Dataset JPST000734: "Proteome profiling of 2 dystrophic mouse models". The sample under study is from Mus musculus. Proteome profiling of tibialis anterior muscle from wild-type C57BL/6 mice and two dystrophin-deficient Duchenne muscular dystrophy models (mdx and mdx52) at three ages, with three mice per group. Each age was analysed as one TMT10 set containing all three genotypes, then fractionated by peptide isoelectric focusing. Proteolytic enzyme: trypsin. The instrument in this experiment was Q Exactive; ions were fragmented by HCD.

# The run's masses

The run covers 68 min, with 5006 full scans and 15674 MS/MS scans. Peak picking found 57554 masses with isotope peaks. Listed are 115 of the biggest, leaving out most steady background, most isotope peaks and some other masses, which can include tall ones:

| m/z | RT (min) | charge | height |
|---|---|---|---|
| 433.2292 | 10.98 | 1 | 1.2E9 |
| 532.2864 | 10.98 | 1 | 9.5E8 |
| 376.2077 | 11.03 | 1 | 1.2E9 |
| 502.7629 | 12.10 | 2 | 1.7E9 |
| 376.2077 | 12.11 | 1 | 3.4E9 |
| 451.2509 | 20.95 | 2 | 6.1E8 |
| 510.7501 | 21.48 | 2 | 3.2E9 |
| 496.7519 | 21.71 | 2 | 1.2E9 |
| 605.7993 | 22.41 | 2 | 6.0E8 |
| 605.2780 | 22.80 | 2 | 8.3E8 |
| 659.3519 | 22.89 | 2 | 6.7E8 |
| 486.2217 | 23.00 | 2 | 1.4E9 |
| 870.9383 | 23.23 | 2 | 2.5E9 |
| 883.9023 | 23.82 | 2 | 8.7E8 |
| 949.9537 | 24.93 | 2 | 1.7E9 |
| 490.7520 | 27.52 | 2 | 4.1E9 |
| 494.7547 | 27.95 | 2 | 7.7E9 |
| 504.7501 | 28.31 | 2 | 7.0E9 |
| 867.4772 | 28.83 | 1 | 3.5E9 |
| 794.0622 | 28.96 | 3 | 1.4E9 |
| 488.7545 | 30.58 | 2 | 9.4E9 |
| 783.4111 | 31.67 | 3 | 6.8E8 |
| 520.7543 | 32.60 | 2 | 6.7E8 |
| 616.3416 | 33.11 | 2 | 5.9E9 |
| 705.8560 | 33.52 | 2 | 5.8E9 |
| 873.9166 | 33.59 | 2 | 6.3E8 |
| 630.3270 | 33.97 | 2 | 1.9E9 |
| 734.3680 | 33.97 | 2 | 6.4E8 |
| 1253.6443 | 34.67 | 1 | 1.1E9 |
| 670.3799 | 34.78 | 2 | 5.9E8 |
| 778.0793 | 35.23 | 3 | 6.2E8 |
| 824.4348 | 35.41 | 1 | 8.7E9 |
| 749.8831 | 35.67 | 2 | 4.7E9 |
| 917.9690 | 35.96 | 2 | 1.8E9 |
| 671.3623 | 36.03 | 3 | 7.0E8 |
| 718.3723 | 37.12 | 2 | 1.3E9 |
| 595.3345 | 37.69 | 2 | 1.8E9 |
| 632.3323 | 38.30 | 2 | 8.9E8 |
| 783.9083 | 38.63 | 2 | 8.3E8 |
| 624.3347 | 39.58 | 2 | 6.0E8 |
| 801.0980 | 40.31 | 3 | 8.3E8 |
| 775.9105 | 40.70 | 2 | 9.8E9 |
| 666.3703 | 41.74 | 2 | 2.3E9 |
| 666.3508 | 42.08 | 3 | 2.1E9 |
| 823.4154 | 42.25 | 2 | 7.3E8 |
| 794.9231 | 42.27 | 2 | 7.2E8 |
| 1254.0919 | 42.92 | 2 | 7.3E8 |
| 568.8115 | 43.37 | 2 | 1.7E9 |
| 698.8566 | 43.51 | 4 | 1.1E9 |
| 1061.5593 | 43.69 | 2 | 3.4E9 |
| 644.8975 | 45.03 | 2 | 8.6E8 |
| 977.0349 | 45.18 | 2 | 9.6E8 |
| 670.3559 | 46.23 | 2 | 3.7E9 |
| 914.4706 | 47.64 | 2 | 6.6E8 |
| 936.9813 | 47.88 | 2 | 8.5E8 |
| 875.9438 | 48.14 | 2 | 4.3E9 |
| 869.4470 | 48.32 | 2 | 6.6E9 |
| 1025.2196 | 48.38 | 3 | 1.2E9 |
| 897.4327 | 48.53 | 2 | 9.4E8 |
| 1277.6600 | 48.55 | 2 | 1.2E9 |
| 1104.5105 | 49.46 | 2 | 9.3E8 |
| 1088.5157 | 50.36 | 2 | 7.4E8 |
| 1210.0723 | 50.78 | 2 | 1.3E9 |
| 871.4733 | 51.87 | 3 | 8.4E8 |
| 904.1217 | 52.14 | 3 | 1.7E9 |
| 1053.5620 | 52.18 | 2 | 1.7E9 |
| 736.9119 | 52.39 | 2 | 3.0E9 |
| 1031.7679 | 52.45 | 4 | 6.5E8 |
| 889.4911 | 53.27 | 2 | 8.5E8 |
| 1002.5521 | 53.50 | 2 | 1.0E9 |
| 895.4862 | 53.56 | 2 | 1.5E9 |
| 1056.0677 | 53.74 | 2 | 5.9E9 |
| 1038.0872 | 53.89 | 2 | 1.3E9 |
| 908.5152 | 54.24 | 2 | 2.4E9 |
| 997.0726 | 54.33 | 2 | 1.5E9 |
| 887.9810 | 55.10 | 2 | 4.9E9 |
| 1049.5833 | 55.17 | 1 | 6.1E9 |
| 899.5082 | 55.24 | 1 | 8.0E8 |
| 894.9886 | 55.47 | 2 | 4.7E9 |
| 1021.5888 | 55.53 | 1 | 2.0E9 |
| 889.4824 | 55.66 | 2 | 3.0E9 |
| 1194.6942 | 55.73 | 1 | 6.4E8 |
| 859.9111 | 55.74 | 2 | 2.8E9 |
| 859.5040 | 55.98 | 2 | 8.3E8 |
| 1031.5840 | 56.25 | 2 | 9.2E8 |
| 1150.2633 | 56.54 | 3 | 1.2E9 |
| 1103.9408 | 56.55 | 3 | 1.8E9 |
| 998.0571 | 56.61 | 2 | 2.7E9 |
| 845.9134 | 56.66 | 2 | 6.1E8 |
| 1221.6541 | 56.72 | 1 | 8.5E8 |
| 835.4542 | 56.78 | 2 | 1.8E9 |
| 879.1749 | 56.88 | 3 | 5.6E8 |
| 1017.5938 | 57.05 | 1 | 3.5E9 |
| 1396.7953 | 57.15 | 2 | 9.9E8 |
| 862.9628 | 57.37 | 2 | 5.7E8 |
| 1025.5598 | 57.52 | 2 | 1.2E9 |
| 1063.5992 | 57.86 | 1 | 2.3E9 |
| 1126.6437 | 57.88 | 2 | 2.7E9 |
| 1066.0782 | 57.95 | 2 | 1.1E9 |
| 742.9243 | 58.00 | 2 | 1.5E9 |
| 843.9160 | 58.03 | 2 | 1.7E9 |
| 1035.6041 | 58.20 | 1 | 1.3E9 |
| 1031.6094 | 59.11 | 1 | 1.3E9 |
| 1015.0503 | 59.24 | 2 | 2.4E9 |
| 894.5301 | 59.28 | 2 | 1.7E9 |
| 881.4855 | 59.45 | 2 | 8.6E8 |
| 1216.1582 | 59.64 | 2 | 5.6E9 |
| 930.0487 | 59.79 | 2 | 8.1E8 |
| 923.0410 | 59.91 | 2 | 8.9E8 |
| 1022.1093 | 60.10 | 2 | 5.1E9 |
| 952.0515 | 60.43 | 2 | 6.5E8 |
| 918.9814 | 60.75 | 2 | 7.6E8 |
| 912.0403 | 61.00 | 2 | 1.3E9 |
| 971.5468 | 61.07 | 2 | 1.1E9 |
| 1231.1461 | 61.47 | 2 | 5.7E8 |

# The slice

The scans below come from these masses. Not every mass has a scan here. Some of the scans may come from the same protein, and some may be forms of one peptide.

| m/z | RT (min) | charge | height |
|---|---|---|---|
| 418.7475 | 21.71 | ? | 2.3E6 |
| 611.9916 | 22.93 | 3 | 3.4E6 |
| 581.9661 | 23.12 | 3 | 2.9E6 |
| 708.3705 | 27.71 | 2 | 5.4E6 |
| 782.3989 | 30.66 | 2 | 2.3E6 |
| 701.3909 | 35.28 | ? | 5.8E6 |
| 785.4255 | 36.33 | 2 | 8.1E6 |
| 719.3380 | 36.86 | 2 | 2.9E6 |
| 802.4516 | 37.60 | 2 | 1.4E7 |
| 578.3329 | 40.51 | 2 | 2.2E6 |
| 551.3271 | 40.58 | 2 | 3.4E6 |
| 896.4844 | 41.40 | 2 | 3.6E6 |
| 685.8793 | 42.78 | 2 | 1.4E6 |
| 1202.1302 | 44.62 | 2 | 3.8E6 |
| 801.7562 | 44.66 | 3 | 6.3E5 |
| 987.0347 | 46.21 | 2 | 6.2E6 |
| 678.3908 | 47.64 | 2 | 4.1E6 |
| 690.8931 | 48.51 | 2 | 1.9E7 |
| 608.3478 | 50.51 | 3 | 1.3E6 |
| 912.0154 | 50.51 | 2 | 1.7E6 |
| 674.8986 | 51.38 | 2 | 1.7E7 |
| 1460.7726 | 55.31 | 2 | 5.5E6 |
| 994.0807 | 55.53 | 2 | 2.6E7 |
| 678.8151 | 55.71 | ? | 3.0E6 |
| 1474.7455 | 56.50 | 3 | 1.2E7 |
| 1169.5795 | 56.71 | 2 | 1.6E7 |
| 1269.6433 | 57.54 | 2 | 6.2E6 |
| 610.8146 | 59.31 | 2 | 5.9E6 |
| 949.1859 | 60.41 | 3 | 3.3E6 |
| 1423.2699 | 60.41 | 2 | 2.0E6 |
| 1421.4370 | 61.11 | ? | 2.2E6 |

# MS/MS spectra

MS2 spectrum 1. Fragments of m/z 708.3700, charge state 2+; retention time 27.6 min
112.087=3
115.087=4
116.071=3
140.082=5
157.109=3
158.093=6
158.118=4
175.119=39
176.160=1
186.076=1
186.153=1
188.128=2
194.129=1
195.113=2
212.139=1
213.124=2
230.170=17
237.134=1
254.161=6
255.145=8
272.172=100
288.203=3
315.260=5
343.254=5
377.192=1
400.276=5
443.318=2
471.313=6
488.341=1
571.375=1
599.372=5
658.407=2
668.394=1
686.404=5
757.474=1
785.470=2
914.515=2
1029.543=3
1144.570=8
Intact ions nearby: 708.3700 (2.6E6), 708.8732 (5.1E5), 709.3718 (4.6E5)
Marked peaks:
mz,ion
175.119,y1
272.172,y2
343.254,b1
400.276,b2
471.313,b3
599.372,b4
686.404,b5
785.470,b6
914.515,b7
1029.543,b8
1144.570,b9
157.109,y1-H2O
158.093,y1-NH3
254.161,y2-H2O
255.145,y2-NH3
668.394,b5-H2O
315.260,a1
443.318,a3
571.375,a4
658.407,a5
757.474,a6
112.087,imm. R-NH3
230.170,tag ion
Top hit: [+229.1629]-IGAQSVEDDPR
Posterior probability: 0.99
Also possible: none found
Protein: Nebulin (Neb, A0A571BF58)

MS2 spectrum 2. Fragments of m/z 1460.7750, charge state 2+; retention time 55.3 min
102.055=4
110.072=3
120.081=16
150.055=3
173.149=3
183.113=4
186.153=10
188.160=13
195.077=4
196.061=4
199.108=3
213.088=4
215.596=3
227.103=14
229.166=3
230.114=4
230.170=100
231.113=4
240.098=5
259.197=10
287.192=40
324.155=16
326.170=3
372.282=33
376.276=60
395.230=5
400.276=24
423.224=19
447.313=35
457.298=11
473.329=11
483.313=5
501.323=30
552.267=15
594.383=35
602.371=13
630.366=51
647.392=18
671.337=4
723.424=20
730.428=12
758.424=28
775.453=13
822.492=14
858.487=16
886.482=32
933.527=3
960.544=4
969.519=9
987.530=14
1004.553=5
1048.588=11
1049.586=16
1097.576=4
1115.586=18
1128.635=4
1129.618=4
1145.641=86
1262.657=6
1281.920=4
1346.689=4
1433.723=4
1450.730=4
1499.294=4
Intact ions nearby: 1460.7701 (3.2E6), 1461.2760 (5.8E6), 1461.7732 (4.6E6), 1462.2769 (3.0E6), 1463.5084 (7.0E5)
Marked peaks:
mz,ion
376.276,y1
447.313,y2
594.383,y3
723.424,y4
822.492,y5
1048.588,y7
1145.641,y8
287.192,b1
400.276,b2
501.323,b3
630.366,b4
758.424,b5
886.482,b6
987.530,b7
1115.586,b8
1262.657,b9
1450.730,b11
933.527,y6-H2O
483.313,b3-H2O
969.519,b7-H2O
1097.576,b8-H2O
1346.689,b10-NH3
1433.723,b11-NH3
259.197,a1
372.282,a2
473.329,a3
602.371,a4
730.428,a5
858.487,a6
199.108,internal PE-CO
213.088,internal PD
227.103,internal PE
230.114,internal QT
324.155,internal PPE
326.170,internal LPD
423.224,internal LPDP
552.267,internal PPEVE
102.055,imm. E
120.081,imm. F
230.170,tag ion
Top hit: [+229.1629]-GLTEQQTQFTSLPDPPEVEFAK[+229.1629]
Posterior probability: 0.99
Also possible: none found
Protein: Nebulin (Neb, A0A571BF58)

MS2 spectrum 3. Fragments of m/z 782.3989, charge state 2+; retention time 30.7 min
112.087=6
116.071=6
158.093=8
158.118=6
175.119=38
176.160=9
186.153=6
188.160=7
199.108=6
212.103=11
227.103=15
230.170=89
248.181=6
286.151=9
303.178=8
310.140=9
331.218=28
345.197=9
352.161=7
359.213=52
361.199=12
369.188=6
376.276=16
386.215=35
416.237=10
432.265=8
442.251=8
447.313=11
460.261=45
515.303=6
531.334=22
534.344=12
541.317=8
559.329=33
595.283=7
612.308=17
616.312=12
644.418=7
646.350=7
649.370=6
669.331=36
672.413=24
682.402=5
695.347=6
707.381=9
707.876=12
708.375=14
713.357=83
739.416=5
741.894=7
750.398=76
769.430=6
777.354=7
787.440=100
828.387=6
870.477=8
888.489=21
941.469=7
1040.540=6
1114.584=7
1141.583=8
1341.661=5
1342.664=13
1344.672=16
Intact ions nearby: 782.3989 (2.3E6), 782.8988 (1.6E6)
Marked peaks:
mz,ion
175.119,y1
303.178,y2
777.354,y6
359.213,b1
460.261,b2
559.329,b3
672.413,b4
787.440,b5
888.489,b6
1114.584,b8
158.093,y1-NH3
286.151,y2-NH3
386.215,y3-CH4SO
612.308,y5-CH4SO
713.357,y6-CH4SO
828.387,y7-CH4SO
941.469,y8-CH4SO
1040.540,y9-CH4SO
1141.583,y10-CH4SO
442.251,b2-H2O
541.317,b3-H2O
769.430,b5-H2O
870.477,b6-H2O
331.218,a1
432.265,a2
531.334,a3
644.418,a4
750.398,precursor-CH4SO^2+
112.087,imm. R-NH3
230.170,tag ion
Top hit: [+229.1629]-ETVLDTPEM[+15.9949]QR
Posterior probability: 0.98
Also possible: none found
Protein: Nebulin (Neb, A0A571BF58)

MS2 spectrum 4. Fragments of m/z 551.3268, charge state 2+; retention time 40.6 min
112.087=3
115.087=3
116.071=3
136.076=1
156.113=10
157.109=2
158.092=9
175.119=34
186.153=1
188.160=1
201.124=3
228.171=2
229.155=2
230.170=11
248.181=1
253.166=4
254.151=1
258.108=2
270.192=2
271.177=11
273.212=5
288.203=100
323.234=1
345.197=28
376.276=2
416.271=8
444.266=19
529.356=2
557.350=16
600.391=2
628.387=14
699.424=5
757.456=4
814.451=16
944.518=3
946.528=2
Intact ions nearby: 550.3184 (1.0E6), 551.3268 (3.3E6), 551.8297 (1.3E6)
Marked peaks:
mz,ion
175.119,y1
288.203,y2
757.456,y7
345.197,b1
444.266,b2
557.350,b3
628.387,b4
699.424,b5
814.451,b6
157.109,y1-H2O
158.092,y1-NH3
270.192,y2-H2O
271.177,y2-NH3
416.271,a2
529.356,a3
600.391,a4
258.108,internal AAD
112.087,imm. R-NH3
230.170,tag ion
Top hit: [+229.1629]-DVLAADLR
Posterior probability: 0.99
Also possible: none found
Protein: Protein mono-ADP-ribosyltransferase PARP16 (Parp16, Q7TMM8)

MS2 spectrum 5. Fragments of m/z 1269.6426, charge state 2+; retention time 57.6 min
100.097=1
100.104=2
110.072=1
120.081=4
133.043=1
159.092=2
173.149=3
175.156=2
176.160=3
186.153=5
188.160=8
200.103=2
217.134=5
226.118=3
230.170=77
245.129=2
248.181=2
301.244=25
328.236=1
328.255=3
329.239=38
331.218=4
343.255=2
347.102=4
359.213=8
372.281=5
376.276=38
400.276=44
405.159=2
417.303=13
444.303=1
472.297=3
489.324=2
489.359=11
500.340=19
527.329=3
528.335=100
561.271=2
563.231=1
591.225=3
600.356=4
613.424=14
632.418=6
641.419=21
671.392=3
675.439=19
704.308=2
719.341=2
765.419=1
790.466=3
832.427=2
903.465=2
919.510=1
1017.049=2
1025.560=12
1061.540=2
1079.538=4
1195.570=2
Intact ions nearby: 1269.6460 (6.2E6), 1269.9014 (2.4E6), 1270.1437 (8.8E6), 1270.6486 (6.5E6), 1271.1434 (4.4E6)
Marked peaks:
mz,ion
376.276,y1
489.359,y2
675.439,y3
790.466,y4
919.510,y5
1079.538,y6
329.239,b1
400.276,b2
528.335,b3
641.419,b4
301.244,a1
372.281,a2
500.340,a3
613.424,a4
200.103,internal AQ
217.134,internal PF-CO
245.129,internal PF
347.102,internal C[+57.0215]GE
405.159,internal PFC[+57.0215]
591.225,internal PFC[+57.0215]GE
704.308,internal PFC[+57.0215]GEI
120.081,imm. F
133.043,imm. C(cam)
159.092,imm. W
230.170,tag ion
Top hit: [+229.1629]-VAQIPFC[+57.0215]GEIDC[+57.0215]EDWIK[+229.1629]
Posterior probability: 0.99
Also possible: none found
Protein: Bifunctional glutamate/proline--tRNA ligase (Eprs1, Q8CGC7)

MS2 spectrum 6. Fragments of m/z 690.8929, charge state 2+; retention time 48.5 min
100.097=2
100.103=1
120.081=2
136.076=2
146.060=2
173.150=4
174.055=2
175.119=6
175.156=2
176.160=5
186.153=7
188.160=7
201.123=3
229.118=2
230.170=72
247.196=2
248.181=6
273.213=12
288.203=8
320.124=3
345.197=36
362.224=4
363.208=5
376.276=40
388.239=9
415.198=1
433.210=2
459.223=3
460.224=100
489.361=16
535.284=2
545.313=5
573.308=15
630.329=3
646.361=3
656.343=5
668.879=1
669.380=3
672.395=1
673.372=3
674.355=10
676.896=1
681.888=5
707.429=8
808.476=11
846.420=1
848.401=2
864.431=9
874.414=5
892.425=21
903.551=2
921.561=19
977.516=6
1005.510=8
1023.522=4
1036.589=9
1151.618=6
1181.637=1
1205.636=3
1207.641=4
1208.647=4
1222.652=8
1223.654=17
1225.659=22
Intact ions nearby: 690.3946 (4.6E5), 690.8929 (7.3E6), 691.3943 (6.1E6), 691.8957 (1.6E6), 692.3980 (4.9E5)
Marked peaks:
mz,ion
376.276,y1
489.361,y2
707.429,y3
808.476,y4
921.561,y5
1036.589,y6
345.197,b1
460.224,b2
573.308,b3
674.355,b4
892.425,b5
1005.510,b6
903.551,y5-H2O
656.343,b4-H2O
874.414,b5-H2O
545.313,a3
646.361,a4
864.431,a5
977.516,a6
681.888,precursor-H2O^2+
201.123,internal DL-CO
229.118,internal DL
320.124,internal TW[+31.9898]
415.198,internal LTW[+31.9898]-H2O
433.210,internal LTW[+31.9898]
230.170,tag ion
Top hit: [+229.1629]-DDLTW[+31.9898]LK[+229.1629]
Posterior probability: 0.90
Also possible: none found
Protein: Nebulin (Neb, A0A571BF58)

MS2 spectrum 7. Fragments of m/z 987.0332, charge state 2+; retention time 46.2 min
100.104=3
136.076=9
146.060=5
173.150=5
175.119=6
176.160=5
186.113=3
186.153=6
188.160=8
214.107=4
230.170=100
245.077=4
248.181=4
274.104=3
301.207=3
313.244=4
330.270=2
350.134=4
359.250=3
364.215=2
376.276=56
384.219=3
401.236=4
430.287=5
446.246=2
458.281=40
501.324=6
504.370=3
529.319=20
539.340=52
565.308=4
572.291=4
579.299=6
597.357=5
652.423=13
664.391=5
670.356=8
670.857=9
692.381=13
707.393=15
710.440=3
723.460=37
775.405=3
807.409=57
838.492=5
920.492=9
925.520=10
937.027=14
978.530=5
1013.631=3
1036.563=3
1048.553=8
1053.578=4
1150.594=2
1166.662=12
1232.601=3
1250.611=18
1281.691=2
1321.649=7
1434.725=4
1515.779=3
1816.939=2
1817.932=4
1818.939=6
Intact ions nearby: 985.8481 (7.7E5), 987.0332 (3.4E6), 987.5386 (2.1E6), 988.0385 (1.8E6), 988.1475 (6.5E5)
Marked peaks:
mz,ion
376.276,y1
539.340,y2
652.423,y3
723.460,y4
838.492,y5
925.520,y6
1053.578,y7
1166.662,y8
1281.691,y9
1515.779,y11
458.281,b1
529.319,b2
692.381,b3
807.409,b4
920.492,b5
1048.553,b6
1250.611,b8
1321.649,b9
1434.725,b10
359.250,y1-NH3
1232.601,b8-H2O
430.287,a1
501.324,a2
664.391,a3
978.530,precursor-NH3^2+
274.104,internal SDA
350.134,internal AYD
136.076,imm. Y
230.170,tag ion
Top hit: [+229.1629]-K[+100.0160]AYDLQSDAIYK[+229.1629]
Posterior probability: 0.90
Also possible: none found
Protein: Nebulin (Neb, A0A571BF58)

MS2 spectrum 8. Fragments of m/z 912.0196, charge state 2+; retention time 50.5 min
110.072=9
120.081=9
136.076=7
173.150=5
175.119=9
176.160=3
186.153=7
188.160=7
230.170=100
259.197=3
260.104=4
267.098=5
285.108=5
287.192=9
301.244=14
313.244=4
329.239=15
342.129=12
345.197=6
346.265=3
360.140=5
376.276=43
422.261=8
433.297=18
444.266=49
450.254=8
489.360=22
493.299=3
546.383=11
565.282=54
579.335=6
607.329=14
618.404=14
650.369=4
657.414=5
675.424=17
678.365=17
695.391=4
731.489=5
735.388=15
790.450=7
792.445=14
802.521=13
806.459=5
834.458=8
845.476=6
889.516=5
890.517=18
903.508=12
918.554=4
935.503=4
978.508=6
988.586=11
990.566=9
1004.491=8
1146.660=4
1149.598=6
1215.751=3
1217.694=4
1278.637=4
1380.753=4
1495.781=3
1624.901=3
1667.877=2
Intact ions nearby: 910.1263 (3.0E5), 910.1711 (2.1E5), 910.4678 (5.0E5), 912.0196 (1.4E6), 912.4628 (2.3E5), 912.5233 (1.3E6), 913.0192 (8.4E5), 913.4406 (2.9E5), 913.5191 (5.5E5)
Marked peaks:
mz,ion
376.276,y1
489.360,y2
618.404,y3
731.489,y4
802.521,y5
988.586,y7
287.192,b1
450.254,b2
565.282,b3
678.365,b4
834.458,b5
259.197,a1
422.261,a2
650.369,a4
136.076,imm. Y
230.170,tag ion
Top hit: [+229.1629]-GYDLRADAIEIK[+229.1629] at M+1
Posterior probability: 0.90
Also possible: none found
Protein: Nebulin (Neb, A0A571BF58)

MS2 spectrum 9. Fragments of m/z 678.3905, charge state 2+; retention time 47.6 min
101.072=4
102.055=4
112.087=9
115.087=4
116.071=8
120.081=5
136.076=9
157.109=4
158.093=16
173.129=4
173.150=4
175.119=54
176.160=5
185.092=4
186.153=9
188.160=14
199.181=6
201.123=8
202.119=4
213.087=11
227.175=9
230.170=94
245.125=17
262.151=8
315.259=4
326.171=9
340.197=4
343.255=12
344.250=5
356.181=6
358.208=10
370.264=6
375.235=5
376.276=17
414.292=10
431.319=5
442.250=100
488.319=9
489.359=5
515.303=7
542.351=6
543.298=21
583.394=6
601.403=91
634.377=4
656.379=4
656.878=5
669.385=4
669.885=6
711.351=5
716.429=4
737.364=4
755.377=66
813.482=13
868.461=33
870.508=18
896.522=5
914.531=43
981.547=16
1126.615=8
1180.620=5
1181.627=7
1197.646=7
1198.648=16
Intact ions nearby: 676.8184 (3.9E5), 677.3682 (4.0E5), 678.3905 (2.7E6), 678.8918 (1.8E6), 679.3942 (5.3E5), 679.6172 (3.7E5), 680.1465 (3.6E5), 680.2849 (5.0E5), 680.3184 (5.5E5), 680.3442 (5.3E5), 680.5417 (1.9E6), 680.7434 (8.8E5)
Marked peaks:
mz,ion
175.119,y1
262.151,y2
375.235,y3
488.319,y4
601.403,y5
716.429,y6
813.482,y7
914.531,y8
442.250,b2
543.298,b3
755.377,b5
868.461,b6
981.547,b7
157.109,y1-H2O
158.093,y1-NH3
245.125,y2-NH3
358.208,y3-NH3
583.394,y5-H2O
896.522,y8-H2O
737.364,b5-H2O
515.303,a3
669.385,precursor-H2O^2+
173.129,internal LS-CO
185.092,internal PD-CO
199.181,internal IL-CO
201.123,internal LS
213.087,internal PD
227.175,internal IL
326.171,internal PDI
112.087,imm. R-NH3
230.170,tag ion
669.885,precursor-H2O^2+ isotope
Top hit: [+229.1629]-PDTPDILLSR
Posterior probability: 0.99
Also possible: none found
Protein: Nebulin (Neb, A0A571BF58)

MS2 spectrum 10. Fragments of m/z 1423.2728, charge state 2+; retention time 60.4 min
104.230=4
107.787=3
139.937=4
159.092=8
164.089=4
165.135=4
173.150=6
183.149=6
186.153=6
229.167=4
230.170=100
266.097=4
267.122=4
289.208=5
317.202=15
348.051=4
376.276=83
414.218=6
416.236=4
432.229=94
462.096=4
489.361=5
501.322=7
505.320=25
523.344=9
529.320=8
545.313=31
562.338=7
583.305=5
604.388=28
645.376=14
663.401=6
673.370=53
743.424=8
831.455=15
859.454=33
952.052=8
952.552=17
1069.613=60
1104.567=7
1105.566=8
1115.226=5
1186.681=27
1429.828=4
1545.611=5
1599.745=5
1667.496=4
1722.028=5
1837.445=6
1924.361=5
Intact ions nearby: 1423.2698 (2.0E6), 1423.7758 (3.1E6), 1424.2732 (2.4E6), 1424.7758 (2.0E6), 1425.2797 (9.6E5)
Marked peaks:
mz,ion
376.276,y1
505.320,y2
604.388,y3
1186.681,y9
317.202,b1
432.229,b2
545.313,b3
673.370,b4
859.454,b5
414.218,b2-H2O
289.208,a1
645.376,a4
831.455,a5
583.305,internal PIGSLD
159.092,imm. W
230.170,tag ion
Top hit: [+229.1629]-SDLQWMRGIGWVPIGSLDVEK[+229.1629] at M+1
Posterior probability: 0.90
Also possible: none found
Protein: Nebulin (Neb, A0A571BF58)

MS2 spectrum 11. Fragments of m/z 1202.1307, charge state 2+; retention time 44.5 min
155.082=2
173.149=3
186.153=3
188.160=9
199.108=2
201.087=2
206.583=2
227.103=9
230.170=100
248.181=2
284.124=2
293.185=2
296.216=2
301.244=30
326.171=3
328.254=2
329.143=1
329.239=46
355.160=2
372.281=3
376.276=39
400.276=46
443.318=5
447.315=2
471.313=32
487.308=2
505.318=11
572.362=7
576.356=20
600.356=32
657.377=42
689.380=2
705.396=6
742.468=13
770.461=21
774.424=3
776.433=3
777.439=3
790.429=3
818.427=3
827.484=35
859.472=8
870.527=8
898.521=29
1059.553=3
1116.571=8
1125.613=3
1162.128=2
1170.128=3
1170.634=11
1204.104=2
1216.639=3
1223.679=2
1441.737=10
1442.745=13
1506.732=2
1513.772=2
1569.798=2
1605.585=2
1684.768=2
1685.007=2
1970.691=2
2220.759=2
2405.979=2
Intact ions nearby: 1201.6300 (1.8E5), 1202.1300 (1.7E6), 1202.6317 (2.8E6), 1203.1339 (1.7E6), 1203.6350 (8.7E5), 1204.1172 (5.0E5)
Marked peaks:
mz,ion
376.276,y1
505.318,y2
576.356,y3
705.396,y4
776.433,y5
329.239,b1
400.276,b2
471.313,b3
600.356,b4
657.377,b5
770.461,b6
827.484,b7
898.521,b8
1223.679,b11
487.308,y2-H2O
859.472,y6-CH4SO
1059.553,y8-CH4SO
1116.571,y9-CH4SO
1441.737,y12-CH4SO
1569.798,y14-CH4SO
301.244,a1
372.281,a2
443.318,a3
572.362,a4
742.468,a6
870.527,a8
1170.128,precursor-CH4SO^2+
199.108,internal PE-CO
201.087,internal AE
227.103,internal PE
326.171,internal PEV
329.143,internal AAEG
355.160,internal GAPE
230.170,tag ion
1442.745,y12-CH4SO isotope
Top hit: [+229.1629]-VAAEGLGAPEVGAEM[+15.9949]AEAEK[+229.1629]
Posterior probability: 0.99
Also possible: none found
Protein: EH domain-binding protein 1-like protein 1 (Ehbp1l1, Q99MS7)

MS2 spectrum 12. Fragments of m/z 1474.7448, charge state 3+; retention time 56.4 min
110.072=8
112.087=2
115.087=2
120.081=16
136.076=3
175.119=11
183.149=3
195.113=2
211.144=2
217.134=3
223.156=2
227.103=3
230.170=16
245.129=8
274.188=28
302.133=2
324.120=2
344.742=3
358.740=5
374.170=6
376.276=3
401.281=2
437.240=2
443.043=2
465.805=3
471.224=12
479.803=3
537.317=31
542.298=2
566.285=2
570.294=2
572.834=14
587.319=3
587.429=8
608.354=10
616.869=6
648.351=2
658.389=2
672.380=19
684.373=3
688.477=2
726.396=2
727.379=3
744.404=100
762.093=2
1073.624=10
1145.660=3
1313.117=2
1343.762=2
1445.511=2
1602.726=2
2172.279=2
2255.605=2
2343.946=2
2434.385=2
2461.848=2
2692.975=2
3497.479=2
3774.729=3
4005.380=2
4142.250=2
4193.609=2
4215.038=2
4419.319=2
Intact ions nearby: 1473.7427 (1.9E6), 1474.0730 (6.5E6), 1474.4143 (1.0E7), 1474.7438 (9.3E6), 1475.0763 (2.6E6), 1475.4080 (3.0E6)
Marked peaks:
mz,ion
175.119,y1
274.188,y2
744.404,y6
587.429,b1
358.740,b2^2+
479.803,b4^2+
1073.624,b5
537.317,b5^2+
572.834,b6^2+
608.354,b7^2+
1343.762,b8
672.380,b8^2+
726.396,y6-H2O
727.379,y6-NH3
688.477,a2
183.149,internal PL-CO
195.113,internal PP
211.144,internal PL
217.134,internal PF-CO
227.103,internal PE
245.129,internal PF
374.170,internal PFE
437.240,internal EPPL
471.224,internal PPFE
566.285,internal PPLEE
570.294,internal PPFEV
110.072,imm. H
112.087,imm. R-NH3
120.081,imm. F
136.076,imm. Y
230.170,tag ion
Top hit: [+229.1629]-K[+229.1629]EIEDAAQFATADPEPPLEELGYHIYSSDPPFEVR at M+3
Posterior probability: 0.90
Also possible: none found
Protein: Pyruvate dehydrogenase E1 component subunit alpha, somatic form, mitochondrial (Pdha1, P35486)

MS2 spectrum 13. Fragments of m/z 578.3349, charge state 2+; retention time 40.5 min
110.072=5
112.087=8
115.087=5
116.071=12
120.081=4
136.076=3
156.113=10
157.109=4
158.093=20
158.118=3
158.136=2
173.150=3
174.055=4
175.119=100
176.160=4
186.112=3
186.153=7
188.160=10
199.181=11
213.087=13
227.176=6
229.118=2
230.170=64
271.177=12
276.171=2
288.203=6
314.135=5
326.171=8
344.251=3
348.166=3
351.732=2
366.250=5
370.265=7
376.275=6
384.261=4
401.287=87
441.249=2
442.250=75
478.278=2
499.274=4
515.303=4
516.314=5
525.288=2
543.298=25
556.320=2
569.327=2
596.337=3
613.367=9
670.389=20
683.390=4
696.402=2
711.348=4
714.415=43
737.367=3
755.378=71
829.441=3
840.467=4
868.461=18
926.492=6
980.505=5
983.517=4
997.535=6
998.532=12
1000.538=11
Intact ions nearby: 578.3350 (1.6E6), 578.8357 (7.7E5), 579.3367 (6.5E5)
Marked peaks:
mz,ion
175.119,y1
288.203,y2
401.287,y3
516.314,y4
613.367,y5
714.415,y6
829.441,y7
442.250,b2
543.298,b3
755.378,b5
868.461,b6
157.109,y1-H2O
158.093,y1-NH3
271.177,y2-NH3
384.261,y3-NH3
596.337,y5-NH3
696.402,y6-H2O
525.288,b3-H2O
737.367,b5-H2O
515.303,a3
840.467,a6
569.327,precursor-H2O^2+
199.181,internal LL-CO
213.087,internal PD
227.176,internal LL
229.118,internal DL
314.135,internal DTP
326.171,internal PDL
112.087,imm. R-NH3
230.170,tag ion
Top hit: [+229.1629]-PDTPDLLR
Posterior probability: 0.99
Also possible: none found
Protein: Nebulin (Neb, A0A571BF58)

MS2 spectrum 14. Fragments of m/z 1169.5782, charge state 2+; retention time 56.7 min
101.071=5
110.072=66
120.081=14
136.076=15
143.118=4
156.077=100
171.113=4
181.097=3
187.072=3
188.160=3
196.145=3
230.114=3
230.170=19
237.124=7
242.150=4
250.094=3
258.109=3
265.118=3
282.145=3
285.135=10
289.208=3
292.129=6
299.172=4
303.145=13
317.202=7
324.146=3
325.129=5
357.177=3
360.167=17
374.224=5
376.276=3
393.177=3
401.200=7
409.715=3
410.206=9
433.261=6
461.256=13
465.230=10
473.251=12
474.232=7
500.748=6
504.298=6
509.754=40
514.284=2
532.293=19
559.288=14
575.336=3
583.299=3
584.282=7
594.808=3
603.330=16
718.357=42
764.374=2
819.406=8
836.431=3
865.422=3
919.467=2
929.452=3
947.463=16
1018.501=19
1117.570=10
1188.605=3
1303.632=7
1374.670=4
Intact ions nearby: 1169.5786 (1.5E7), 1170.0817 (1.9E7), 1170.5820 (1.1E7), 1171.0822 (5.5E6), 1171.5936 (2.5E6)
Marked peaks:
mz,ion
156.077,y1
303.145,y2
360.167,y3
473.251,y4
764.374,y6
865.422,y7
317.202,b1
374.224,b2
461.256,b3
532.293,b4
603.330,b5
718.357,b6
819.406,b7
947.463,b8
1018.501,b9
1117.570,b10
1188.605,b11
1303.632,b12
1374.670,b13
285.135,y2-H2O
584.282,y5-NH3
514.284,b4-H2O
929.452,b8-H2O
289.208,a1
433.261,a3
504.298,a4
575.336,a5
919.467,a8
143.118,internal AV-CO
171.113,internal AV
187.072,internal AD
230.114,internal TQ
237.124,internal TY-CO
242.150,internal QL
258.109,internal AAD
265.118,internal TY
292.129,internal YQ
299.172,internal QAV
357.177,internal AVAD
393.177,internal TYQ
101.071,imm. Q
110.072,imm. H
120.081,imm. F
136.076,imm. Y
230.170,tag ion
Top hit: [+229.1629]-SGSAADTQAVADAVTYQLGFH
Posterior probability: 0.99
Also possible: none found
Protein: Proteasome subunit beta type-6 (Psmb6, Q60692)

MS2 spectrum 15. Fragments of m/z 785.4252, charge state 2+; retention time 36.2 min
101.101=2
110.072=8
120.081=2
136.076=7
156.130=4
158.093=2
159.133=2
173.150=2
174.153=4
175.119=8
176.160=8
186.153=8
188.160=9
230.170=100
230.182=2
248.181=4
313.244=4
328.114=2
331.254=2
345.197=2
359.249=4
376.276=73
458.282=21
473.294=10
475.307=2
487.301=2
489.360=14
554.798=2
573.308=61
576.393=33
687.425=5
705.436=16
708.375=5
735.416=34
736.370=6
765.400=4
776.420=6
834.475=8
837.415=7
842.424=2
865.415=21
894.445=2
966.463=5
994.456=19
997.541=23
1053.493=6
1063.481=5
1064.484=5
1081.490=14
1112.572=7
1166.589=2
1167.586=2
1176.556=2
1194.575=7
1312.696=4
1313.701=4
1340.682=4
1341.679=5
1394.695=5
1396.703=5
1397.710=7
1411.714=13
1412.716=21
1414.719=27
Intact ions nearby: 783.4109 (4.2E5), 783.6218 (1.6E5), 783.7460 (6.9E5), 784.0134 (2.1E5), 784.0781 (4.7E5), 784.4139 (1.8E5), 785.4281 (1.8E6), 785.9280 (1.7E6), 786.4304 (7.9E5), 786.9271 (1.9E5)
Marked peaks:
mz,ion
376.276,y1
489.360,y2
576.393,y3
705.436,y4
834.475,y5
997.541,y6
1112.572,y7
458.282,b1
573.308,b2
736.370,b3
865.415,b4
994.456,b5
1081.490,b6
1194.575,b7
359.249,y1-NH3
687.425,y4-H2O
1063.481,b6-H2O
1176.556,b7-H2O
708.375,a3
837.415,a4
966.463,a5
1053.493,a6
776.420,precursor-H2O^2+
136.076,imm. Y
230.170,tag ion
1064.484,b6-H2O isotope
Top hit: [+229.1629]-K[+100.0160]DYEESIK[+229.1629]
Posterior probability: 0.90
Also possible: none found
Protein: Nebulin (Neb, A0A571BF58)

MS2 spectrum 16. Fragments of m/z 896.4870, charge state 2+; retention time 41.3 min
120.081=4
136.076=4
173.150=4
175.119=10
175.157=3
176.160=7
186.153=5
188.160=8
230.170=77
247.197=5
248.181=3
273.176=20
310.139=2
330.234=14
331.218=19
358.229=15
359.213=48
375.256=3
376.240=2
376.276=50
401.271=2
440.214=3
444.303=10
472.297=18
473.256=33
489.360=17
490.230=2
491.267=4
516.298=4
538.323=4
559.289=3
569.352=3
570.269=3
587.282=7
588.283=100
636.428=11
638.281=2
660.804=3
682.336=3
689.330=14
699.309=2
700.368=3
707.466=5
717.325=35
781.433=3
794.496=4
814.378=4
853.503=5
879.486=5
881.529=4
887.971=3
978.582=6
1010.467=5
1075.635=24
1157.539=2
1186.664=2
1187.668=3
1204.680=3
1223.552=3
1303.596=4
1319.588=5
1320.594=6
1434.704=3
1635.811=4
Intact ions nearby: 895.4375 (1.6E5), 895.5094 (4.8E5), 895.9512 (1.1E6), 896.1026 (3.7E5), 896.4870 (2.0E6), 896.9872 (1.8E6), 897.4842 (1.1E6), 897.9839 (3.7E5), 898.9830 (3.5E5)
Marked peaks:
mz,ion
376.276,y1
489.360,y2
636.428,y3
707.466,y4
794.496,y5
881.529,y6
978.582,y7
1075.635,y8
538.323,y8^2+
1204.680,y9
358.229,b1
473.256,b2
588.283,b3
717.325,b4
814.378,b5
1303.596,b10
1186.664,y9-H2O
570.269,b3-H2O
699.309,b4-H2O
330.234,a1
689.330,a4
887.971,precursor-NH3^2+
440.214,internal PPSSA
490.230,internal PSSAF
587.282,internal PPSSAF
120.081,imm. F
230.170,tag ion
Top hit: [+229.1629]-QDDEPPSSAFIK[+229.1629]
Posterior probability: 0.90
Also possible: none found
Protein: Small ribosomal subunit protein uS15m (Mrps15, Q9DC71)

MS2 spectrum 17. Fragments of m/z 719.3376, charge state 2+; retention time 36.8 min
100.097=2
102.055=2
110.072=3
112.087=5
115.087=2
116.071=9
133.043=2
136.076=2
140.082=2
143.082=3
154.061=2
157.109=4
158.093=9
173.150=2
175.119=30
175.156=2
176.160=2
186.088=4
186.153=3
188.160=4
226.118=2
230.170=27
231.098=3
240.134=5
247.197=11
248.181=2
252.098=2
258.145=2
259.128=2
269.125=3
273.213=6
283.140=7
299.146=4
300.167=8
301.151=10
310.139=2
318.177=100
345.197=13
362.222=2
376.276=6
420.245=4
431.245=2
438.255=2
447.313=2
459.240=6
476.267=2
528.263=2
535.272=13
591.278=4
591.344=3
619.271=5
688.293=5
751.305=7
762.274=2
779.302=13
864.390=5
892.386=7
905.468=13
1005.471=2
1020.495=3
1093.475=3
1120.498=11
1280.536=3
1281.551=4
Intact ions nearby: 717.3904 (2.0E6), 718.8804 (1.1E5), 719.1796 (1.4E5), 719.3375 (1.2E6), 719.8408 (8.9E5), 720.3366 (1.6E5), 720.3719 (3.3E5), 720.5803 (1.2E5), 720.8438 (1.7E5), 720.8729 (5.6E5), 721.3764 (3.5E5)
Marked peaks:
mz,ion
175.119,y1
318.177,y2
1093.475,y8
345.197,b1
459.240,b2
619.271,b3
779.302,b4
892.386,b5
1005.471,b6
1120.498,b7
157.109,y1-H2O
158.093,y1-NH3
300.167,y2-H2O
301.151,y2-NH3
762.274,b4-NH3
431.245,a2
591.278,a3
751.305,a4
864.390,a5
112.087,imm. R-NH3
133.043,imm. C(cam)
230.170,tag ion
Top hit: [+229.1629]-DNC[+57.0215]C[+57.0215]ILDE[+14.0157]R
Posterior probability: 0.90
Also possible: none found
Protein: Fibrinogen gamma chain (Fgg, Q8VCM7)

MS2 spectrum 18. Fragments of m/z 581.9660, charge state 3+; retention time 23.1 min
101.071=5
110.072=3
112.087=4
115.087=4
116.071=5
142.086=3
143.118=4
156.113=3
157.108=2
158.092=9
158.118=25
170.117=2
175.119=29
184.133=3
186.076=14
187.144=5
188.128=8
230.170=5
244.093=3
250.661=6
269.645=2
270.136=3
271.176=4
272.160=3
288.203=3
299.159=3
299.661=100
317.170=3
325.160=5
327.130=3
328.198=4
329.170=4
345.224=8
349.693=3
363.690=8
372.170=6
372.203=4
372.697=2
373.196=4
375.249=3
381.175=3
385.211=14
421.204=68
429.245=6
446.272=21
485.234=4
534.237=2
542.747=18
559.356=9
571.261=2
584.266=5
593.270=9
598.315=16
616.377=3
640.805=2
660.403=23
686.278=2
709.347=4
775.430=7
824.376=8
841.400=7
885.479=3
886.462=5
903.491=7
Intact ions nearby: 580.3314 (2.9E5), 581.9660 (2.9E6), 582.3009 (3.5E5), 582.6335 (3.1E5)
Marked peaks: none
Top hit: no reliable match

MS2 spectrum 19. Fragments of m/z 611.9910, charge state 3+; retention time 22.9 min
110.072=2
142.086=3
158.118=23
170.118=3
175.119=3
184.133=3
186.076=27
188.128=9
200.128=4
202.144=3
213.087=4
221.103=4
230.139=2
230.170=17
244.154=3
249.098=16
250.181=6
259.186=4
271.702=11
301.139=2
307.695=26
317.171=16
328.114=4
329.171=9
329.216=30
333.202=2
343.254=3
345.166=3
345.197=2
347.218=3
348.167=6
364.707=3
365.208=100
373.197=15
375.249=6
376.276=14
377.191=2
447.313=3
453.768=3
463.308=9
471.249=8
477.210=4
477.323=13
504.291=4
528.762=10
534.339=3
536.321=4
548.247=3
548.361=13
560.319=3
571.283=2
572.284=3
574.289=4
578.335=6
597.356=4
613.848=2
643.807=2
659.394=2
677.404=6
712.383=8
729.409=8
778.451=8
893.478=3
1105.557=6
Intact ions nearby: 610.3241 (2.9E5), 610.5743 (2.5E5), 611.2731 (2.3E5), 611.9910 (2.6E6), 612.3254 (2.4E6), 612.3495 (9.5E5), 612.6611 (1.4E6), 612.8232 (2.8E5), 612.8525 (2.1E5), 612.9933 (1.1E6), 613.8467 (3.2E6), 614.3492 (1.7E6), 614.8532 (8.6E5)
Marked peaks:
mz,ion
376.276,y1
477.323,y2
548.361,y3
677.404,y4
778.451,y5
893.478,y6
1105.557,y8
343.254,b1
250.181,b2^2+
307.695,b3^2+
729.409,b4
365.208,b4^2+
471.249,b6^2+
528.762,b7^2+
643.807,b9^2+
659.394,y4-H2O
597.356,b3-NH3
712.383,b4-NH3
213.087,internal DP
328.114,internal DDP
230.170,tag ion
Top hit: [+229.1629]-IRDDPDDTEATK[+229.1629]
Posterior probability: 0.99
Also possible: none found
Protein: Spermine oxidase (Smox, Q99K82)

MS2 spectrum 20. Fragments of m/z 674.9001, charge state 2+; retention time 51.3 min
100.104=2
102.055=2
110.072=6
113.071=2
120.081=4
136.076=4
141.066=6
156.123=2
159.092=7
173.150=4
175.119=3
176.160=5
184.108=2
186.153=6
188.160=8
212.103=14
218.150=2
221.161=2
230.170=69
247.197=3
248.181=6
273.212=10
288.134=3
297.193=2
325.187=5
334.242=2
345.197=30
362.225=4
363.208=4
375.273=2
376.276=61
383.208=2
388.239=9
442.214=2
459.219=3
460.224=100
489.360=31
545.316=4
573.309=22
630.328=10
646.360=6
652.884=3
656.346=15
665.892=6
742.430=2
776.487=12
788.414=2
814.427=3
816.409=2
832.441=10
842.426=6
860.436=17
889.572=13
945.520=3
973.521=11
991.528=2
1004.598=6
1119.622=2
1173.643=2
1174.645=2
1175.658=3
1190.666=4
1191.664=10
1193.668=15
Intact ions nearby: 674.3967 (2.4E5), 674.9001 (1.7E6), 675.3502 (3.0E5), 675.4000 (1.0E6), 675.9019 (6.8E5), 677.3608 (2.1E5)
Compared with scan 6, this peptide measures about 31.99 Da lighter. The peaks in common include that scan's b1, b2, b3, y1 and y2. Moved by the same mass: that scan's b5 to 860.436, b6 to 973.521, y4 to 776.487, y5 to 889.572, y6 to 1004.598.
Marked peaks:
mz,ion
376.276,y1
489.360,y2
776.487,y4
889.572,y5
1004.598,y6
345.197,b1
460.224,b2
573.309,b3
860.436,b5
973.521,b6
442.214,b2-H2O
656.346,b4-H2O
842.426,b5-H2O
545.316,a3
832.441,a5
945.520,a6
665.892,precursor-H2O^2+
288.134,internal TW
159.092,imm. W
230.170,tag ion
Top hit: [+229.1629]-DDLTWLK[+229.1629]
Posterior probability: 0.98
Also possible: none found
Protein: Nebulin (Neb, A0A571BF58)

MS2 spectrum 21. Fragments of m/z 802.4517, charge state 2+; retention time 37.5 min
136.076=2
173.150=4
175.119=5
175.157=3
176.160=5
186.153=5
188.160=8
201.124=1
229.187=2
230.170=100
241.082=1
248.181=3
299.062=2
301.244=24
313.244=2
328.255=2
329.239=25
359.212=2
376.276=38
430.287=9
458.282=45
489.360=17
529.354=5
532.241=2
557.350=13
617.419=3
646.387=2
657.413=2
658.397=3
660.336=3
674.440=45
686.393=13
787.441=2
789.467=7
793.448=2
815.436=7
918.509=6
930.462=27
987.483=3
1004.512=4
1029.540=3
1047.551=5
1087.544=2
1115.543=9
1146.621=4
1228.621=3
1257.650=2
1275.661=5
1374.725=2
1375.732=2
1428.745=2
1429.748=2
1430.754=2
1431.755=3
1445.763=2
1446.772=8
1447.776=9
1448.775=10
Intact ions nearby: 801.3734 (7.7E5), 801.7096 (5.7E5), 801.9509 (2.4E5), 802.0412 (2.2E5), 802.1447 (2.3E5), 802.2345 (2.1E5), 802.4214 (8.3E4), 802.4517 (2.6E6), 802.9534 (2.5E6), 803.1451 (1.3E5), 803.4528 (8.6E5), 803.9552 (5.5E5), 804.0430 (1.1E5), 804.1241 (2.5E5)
Marked peaks:
mz,ion
376.276,y1
489.360,y2
617.419,y3
674.440,y4
789.467,y5
918.509,y6
1047.551,y7
1146.621,y8
1275.661,y9
329.239,b1
458.282,b2
557.350,b3
686.393,b4
815.436,b5
930.462,b6
987.483,b7
1115.543,b8
1228.621,b9
657.413,y4-NH3
1029.540,y7-H2O
1257.650,y9-H2O
301.244,a1
430.287,a2
529.354,a3
658.397,a4
787.441,a5
1087.544,a8
793.448,precursor-H2O^2+
230.170,tag ion
Top hit: [+229.1629]-VEVEEDGQLK[+229.1629]
Posterior probability: 0.99
Also possible: none found
Protein: DnaJ homolog subfamily B member 6 (Dnajb6, O54946) (or a close relative)

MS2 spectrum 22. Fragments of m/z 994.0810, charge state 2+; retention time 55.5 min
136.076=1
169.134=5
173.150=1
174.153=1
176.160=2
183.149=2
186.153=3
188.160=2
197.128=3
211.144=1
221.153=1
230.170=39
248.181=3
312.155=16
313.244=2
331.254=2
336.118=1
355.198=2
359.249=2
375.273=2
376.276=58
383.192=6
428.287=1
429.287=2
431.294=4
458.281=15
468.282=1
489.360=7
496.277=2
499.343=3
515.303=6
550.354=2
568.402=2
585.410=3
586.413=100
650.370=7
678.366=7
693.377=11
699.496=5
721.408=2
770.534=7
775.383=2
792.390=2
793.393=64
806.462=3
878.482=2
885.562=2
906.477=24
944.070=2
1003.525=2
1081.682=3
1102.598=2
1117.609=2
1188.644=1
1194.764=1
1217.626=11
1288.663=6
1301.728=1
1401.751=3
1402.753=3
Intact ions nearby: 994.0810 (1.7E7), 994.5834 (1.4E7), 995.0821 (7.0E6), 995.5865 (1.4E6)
Marked peaks:
mz,ion
376.276,y1
489.360,y2
586.413,y3
699.496,y4
770.534,y5
885.562,y6
1081.682,y8
1194.764,y9
458.281,b1
515.303,b2
678.366,b3
793.393,b4
906.477,b5
1003.525,b6
1102.598,b7
1217.626,b8
1288.663,b9
1401.751,b10
359.249,y1-NH3
568.402,y3-H2O
775.383,b4-H2O
650.370,a3
878.482,a5
169.134,internal PV-CO
183.149,internal LP-CO
197.128,internal PV
211.144,internal LP
312.155,internal PVD
336.118,internal GYD
383.192,internal PVDA
496.277,internal PVDAI
136.076,imm. Y
230.170,tag ion
1402.753,b10 isotope
Top hit: [+229.1629]-K[+100.0160]GYDLPVDAIPIK[+229.1629]
Posterior probability: 0.90
Also possible: none found
Protein: Nebulin (Neb, A0A571BF58)

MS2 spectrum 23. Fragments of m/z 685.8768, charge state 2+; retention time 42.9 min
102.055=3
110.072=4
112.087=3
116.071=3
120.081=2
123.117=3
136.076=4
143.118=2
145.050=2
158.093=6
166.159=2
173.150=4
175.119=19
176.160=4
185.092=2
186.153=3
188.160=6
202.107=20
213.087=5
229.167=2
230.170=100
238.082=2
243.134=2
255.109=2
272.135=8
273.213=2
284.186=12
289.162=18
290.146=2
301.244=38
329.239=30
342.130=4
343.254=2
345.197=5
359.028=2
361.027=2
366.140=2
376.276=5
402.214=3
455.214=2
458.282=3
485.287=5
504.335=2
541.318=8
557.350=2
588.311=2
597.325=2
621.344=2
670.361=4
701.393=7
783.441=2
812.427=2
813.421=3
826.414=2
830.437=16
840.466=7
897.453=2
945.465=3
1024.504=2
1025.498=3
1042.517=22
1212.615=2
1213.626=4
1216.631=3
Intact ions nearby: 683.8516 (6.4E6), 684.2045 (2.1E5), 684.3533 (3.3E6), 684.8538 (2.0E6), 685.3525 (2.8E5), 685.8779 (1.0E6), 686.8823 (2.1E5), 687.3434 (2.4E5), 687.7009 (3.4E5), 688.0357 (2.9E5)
Marked peaks:
mz,ion
175.119,y1
289.162,y2
588.311,y5
701.393,y6
830.437,y7
945.465,y8
1042.517,y9
329.239,b1
541.318,b3
670.361,b4
783.441,b5
840.466,b6
158.093,y1-NH3
272.135,y2-NH3
812.427,y7-H2O
1024.504,y9-H2O
1025.498,y9-NH3
301.244,a1
185.092,internal PD-CO
213.087,internal PD
243.134,internal EL
342.130,internal PDE
455.214,internal PDEL
102.055,imm. E
112.087,imm. R-NH3
230.170,tag ion
Top hit: [+229.1629]-VPDELGLENR
Posterior probability: 0.99
Also possible: none found
Protein: La-related protein 4 (Larp4, Q8BWW4)

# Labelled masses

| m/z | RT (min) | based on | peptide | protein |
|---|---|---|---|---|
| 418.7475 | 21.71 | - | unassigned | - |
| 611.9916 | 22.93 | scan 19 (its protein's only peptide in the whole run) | [+229.1629]-IRDDPDDTEATK[+229.1629] | Smox (rests on one peptide) |
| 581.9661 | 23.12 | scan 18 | unassigned | - |
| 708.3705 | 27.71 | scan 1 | [+229.1629]-IGAQSVEDDPR | Neb |
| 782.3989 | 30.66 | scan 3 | [+229.1629]-ETVLDTPEM[+15.9949]QR | Neb |
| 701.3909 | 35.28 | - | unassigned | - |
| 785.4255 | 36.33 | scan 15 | [+229.1629]-K[+100.0160]DYEESIK[+229.1629] | Neb |
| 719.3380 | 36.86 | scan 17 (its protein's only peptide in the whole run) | [+229.1629]-DNC[+57.0215]C[+57.0215]ILDE[+14.0157]R | Fgg (rests on one peptide) |
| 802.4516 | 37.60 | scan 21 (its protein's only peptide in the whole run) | [+229.1629]-VEVEEDGQLK[+229.1629] | Dnajb6 (or a close relative) (rests on one peptide) |
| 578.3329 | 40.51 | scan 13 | [+229.1629]-PDTPDLLR | Neb |
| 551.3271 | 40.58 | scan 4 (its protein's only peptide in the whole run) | [+229.1629]-DVLAADLR | Parp16 (rests on one peptide) |
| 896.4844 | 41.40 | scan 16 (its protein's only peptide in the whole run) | [+229.1629]-QDDEPPSSAFIK[+229.1629] | Mrps15 (rests on one peptide) |
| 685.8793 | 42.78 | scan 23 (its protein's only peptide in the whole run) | [+229.1629]-VPDELGLENR | Larp4 (rests on one peptide) |
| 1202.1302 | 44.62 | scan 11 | [+229.1629]-VAAEGLGAPEVGAEM[+15.9949]AEAEK[+229.1629] | Ehbp1l1 |
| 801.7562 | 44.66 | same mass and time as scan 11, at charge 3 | [+229.1629]-VAAEGLGAPEVGAEM[+15.9949]AEAEK[+229.1629] | Ehbp1l1 |
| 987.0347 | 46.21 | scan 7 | [+229.1629]-K[+100.0160]AYDLQSDAIYK[+229.1629] | Neb |
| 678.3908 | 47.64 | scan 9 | [+229.1629]-PDTPDILLSR | Neb |
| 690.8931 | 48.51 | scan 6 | [+229.1629]-DDLTW[+31.9898]LK[+229.1629] | Neb |
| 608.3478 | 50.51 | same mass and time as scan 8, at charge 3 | [+229.1629]-GYDLRADAIEIK[+229.1629] at M+1 | Neb |
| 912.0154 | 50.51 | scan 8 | [+229.1629]-GYDLRADAIEIK[+229.1629] at M+1 | Neb |
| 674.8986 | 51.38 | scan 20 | [+229.1629]-DDLTWLK[+229.1629] | Neb |
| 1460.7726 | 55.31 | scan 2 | [+229.1629]-GLTEQQTQFTSLPDPPEVEFAK[+229.1629] | Neb |
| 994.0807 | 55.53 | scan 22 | [+229.1629]-K[+100.0160]GYDLPVDAIPIK[+229.1629] | Neb |
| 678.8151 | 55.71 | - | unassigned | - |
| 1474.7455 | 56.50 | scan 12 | [+229.1629]-K[+229.1629]EIEDAAQFATADPEPPLEELGYHIYSSDPPFEVR at M+3 | Pdha1 |
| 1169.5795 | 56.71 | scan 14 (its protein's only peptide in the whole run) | [+229.1629]-SGSAADTQAVADAVTYQLGFH | Psmb6 (rests on one peptide) |
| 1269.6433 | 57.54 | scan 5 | [+229.1629]-VAQIPFC[+57.0215]GEIDC[+57.0215]EDWIK[+229.1629] | Eprs1 |
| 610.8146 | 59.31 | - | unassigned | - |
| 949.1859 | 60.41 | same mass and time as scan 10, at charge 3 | [+229.1629]-SDLQWMRGIGWVPIGSLDVEK[+229.1629] at M+1 | Neb |
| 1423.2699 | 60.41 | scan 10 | [+229.1629]-SDLQWMRGIGWVPIGSLDVEK[+229.1629] at M+1 | Neb |
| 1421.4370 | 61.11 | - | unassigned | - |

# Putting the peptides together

- Scans 1, 2, 3, 6, 7, 8, 9, 10, 13, 15, 20 and 22: 11 peptides of Nebulin (Neb, A0A571BF58). These scans cover residues 240-261, 1759-1768, 2520-2532, 2895-2915, 4016-4026, 4222-4233, 4584-4595, 5570-5576, 5900-5907, 6698-6705 and 6855-6865 of its 7523 residues.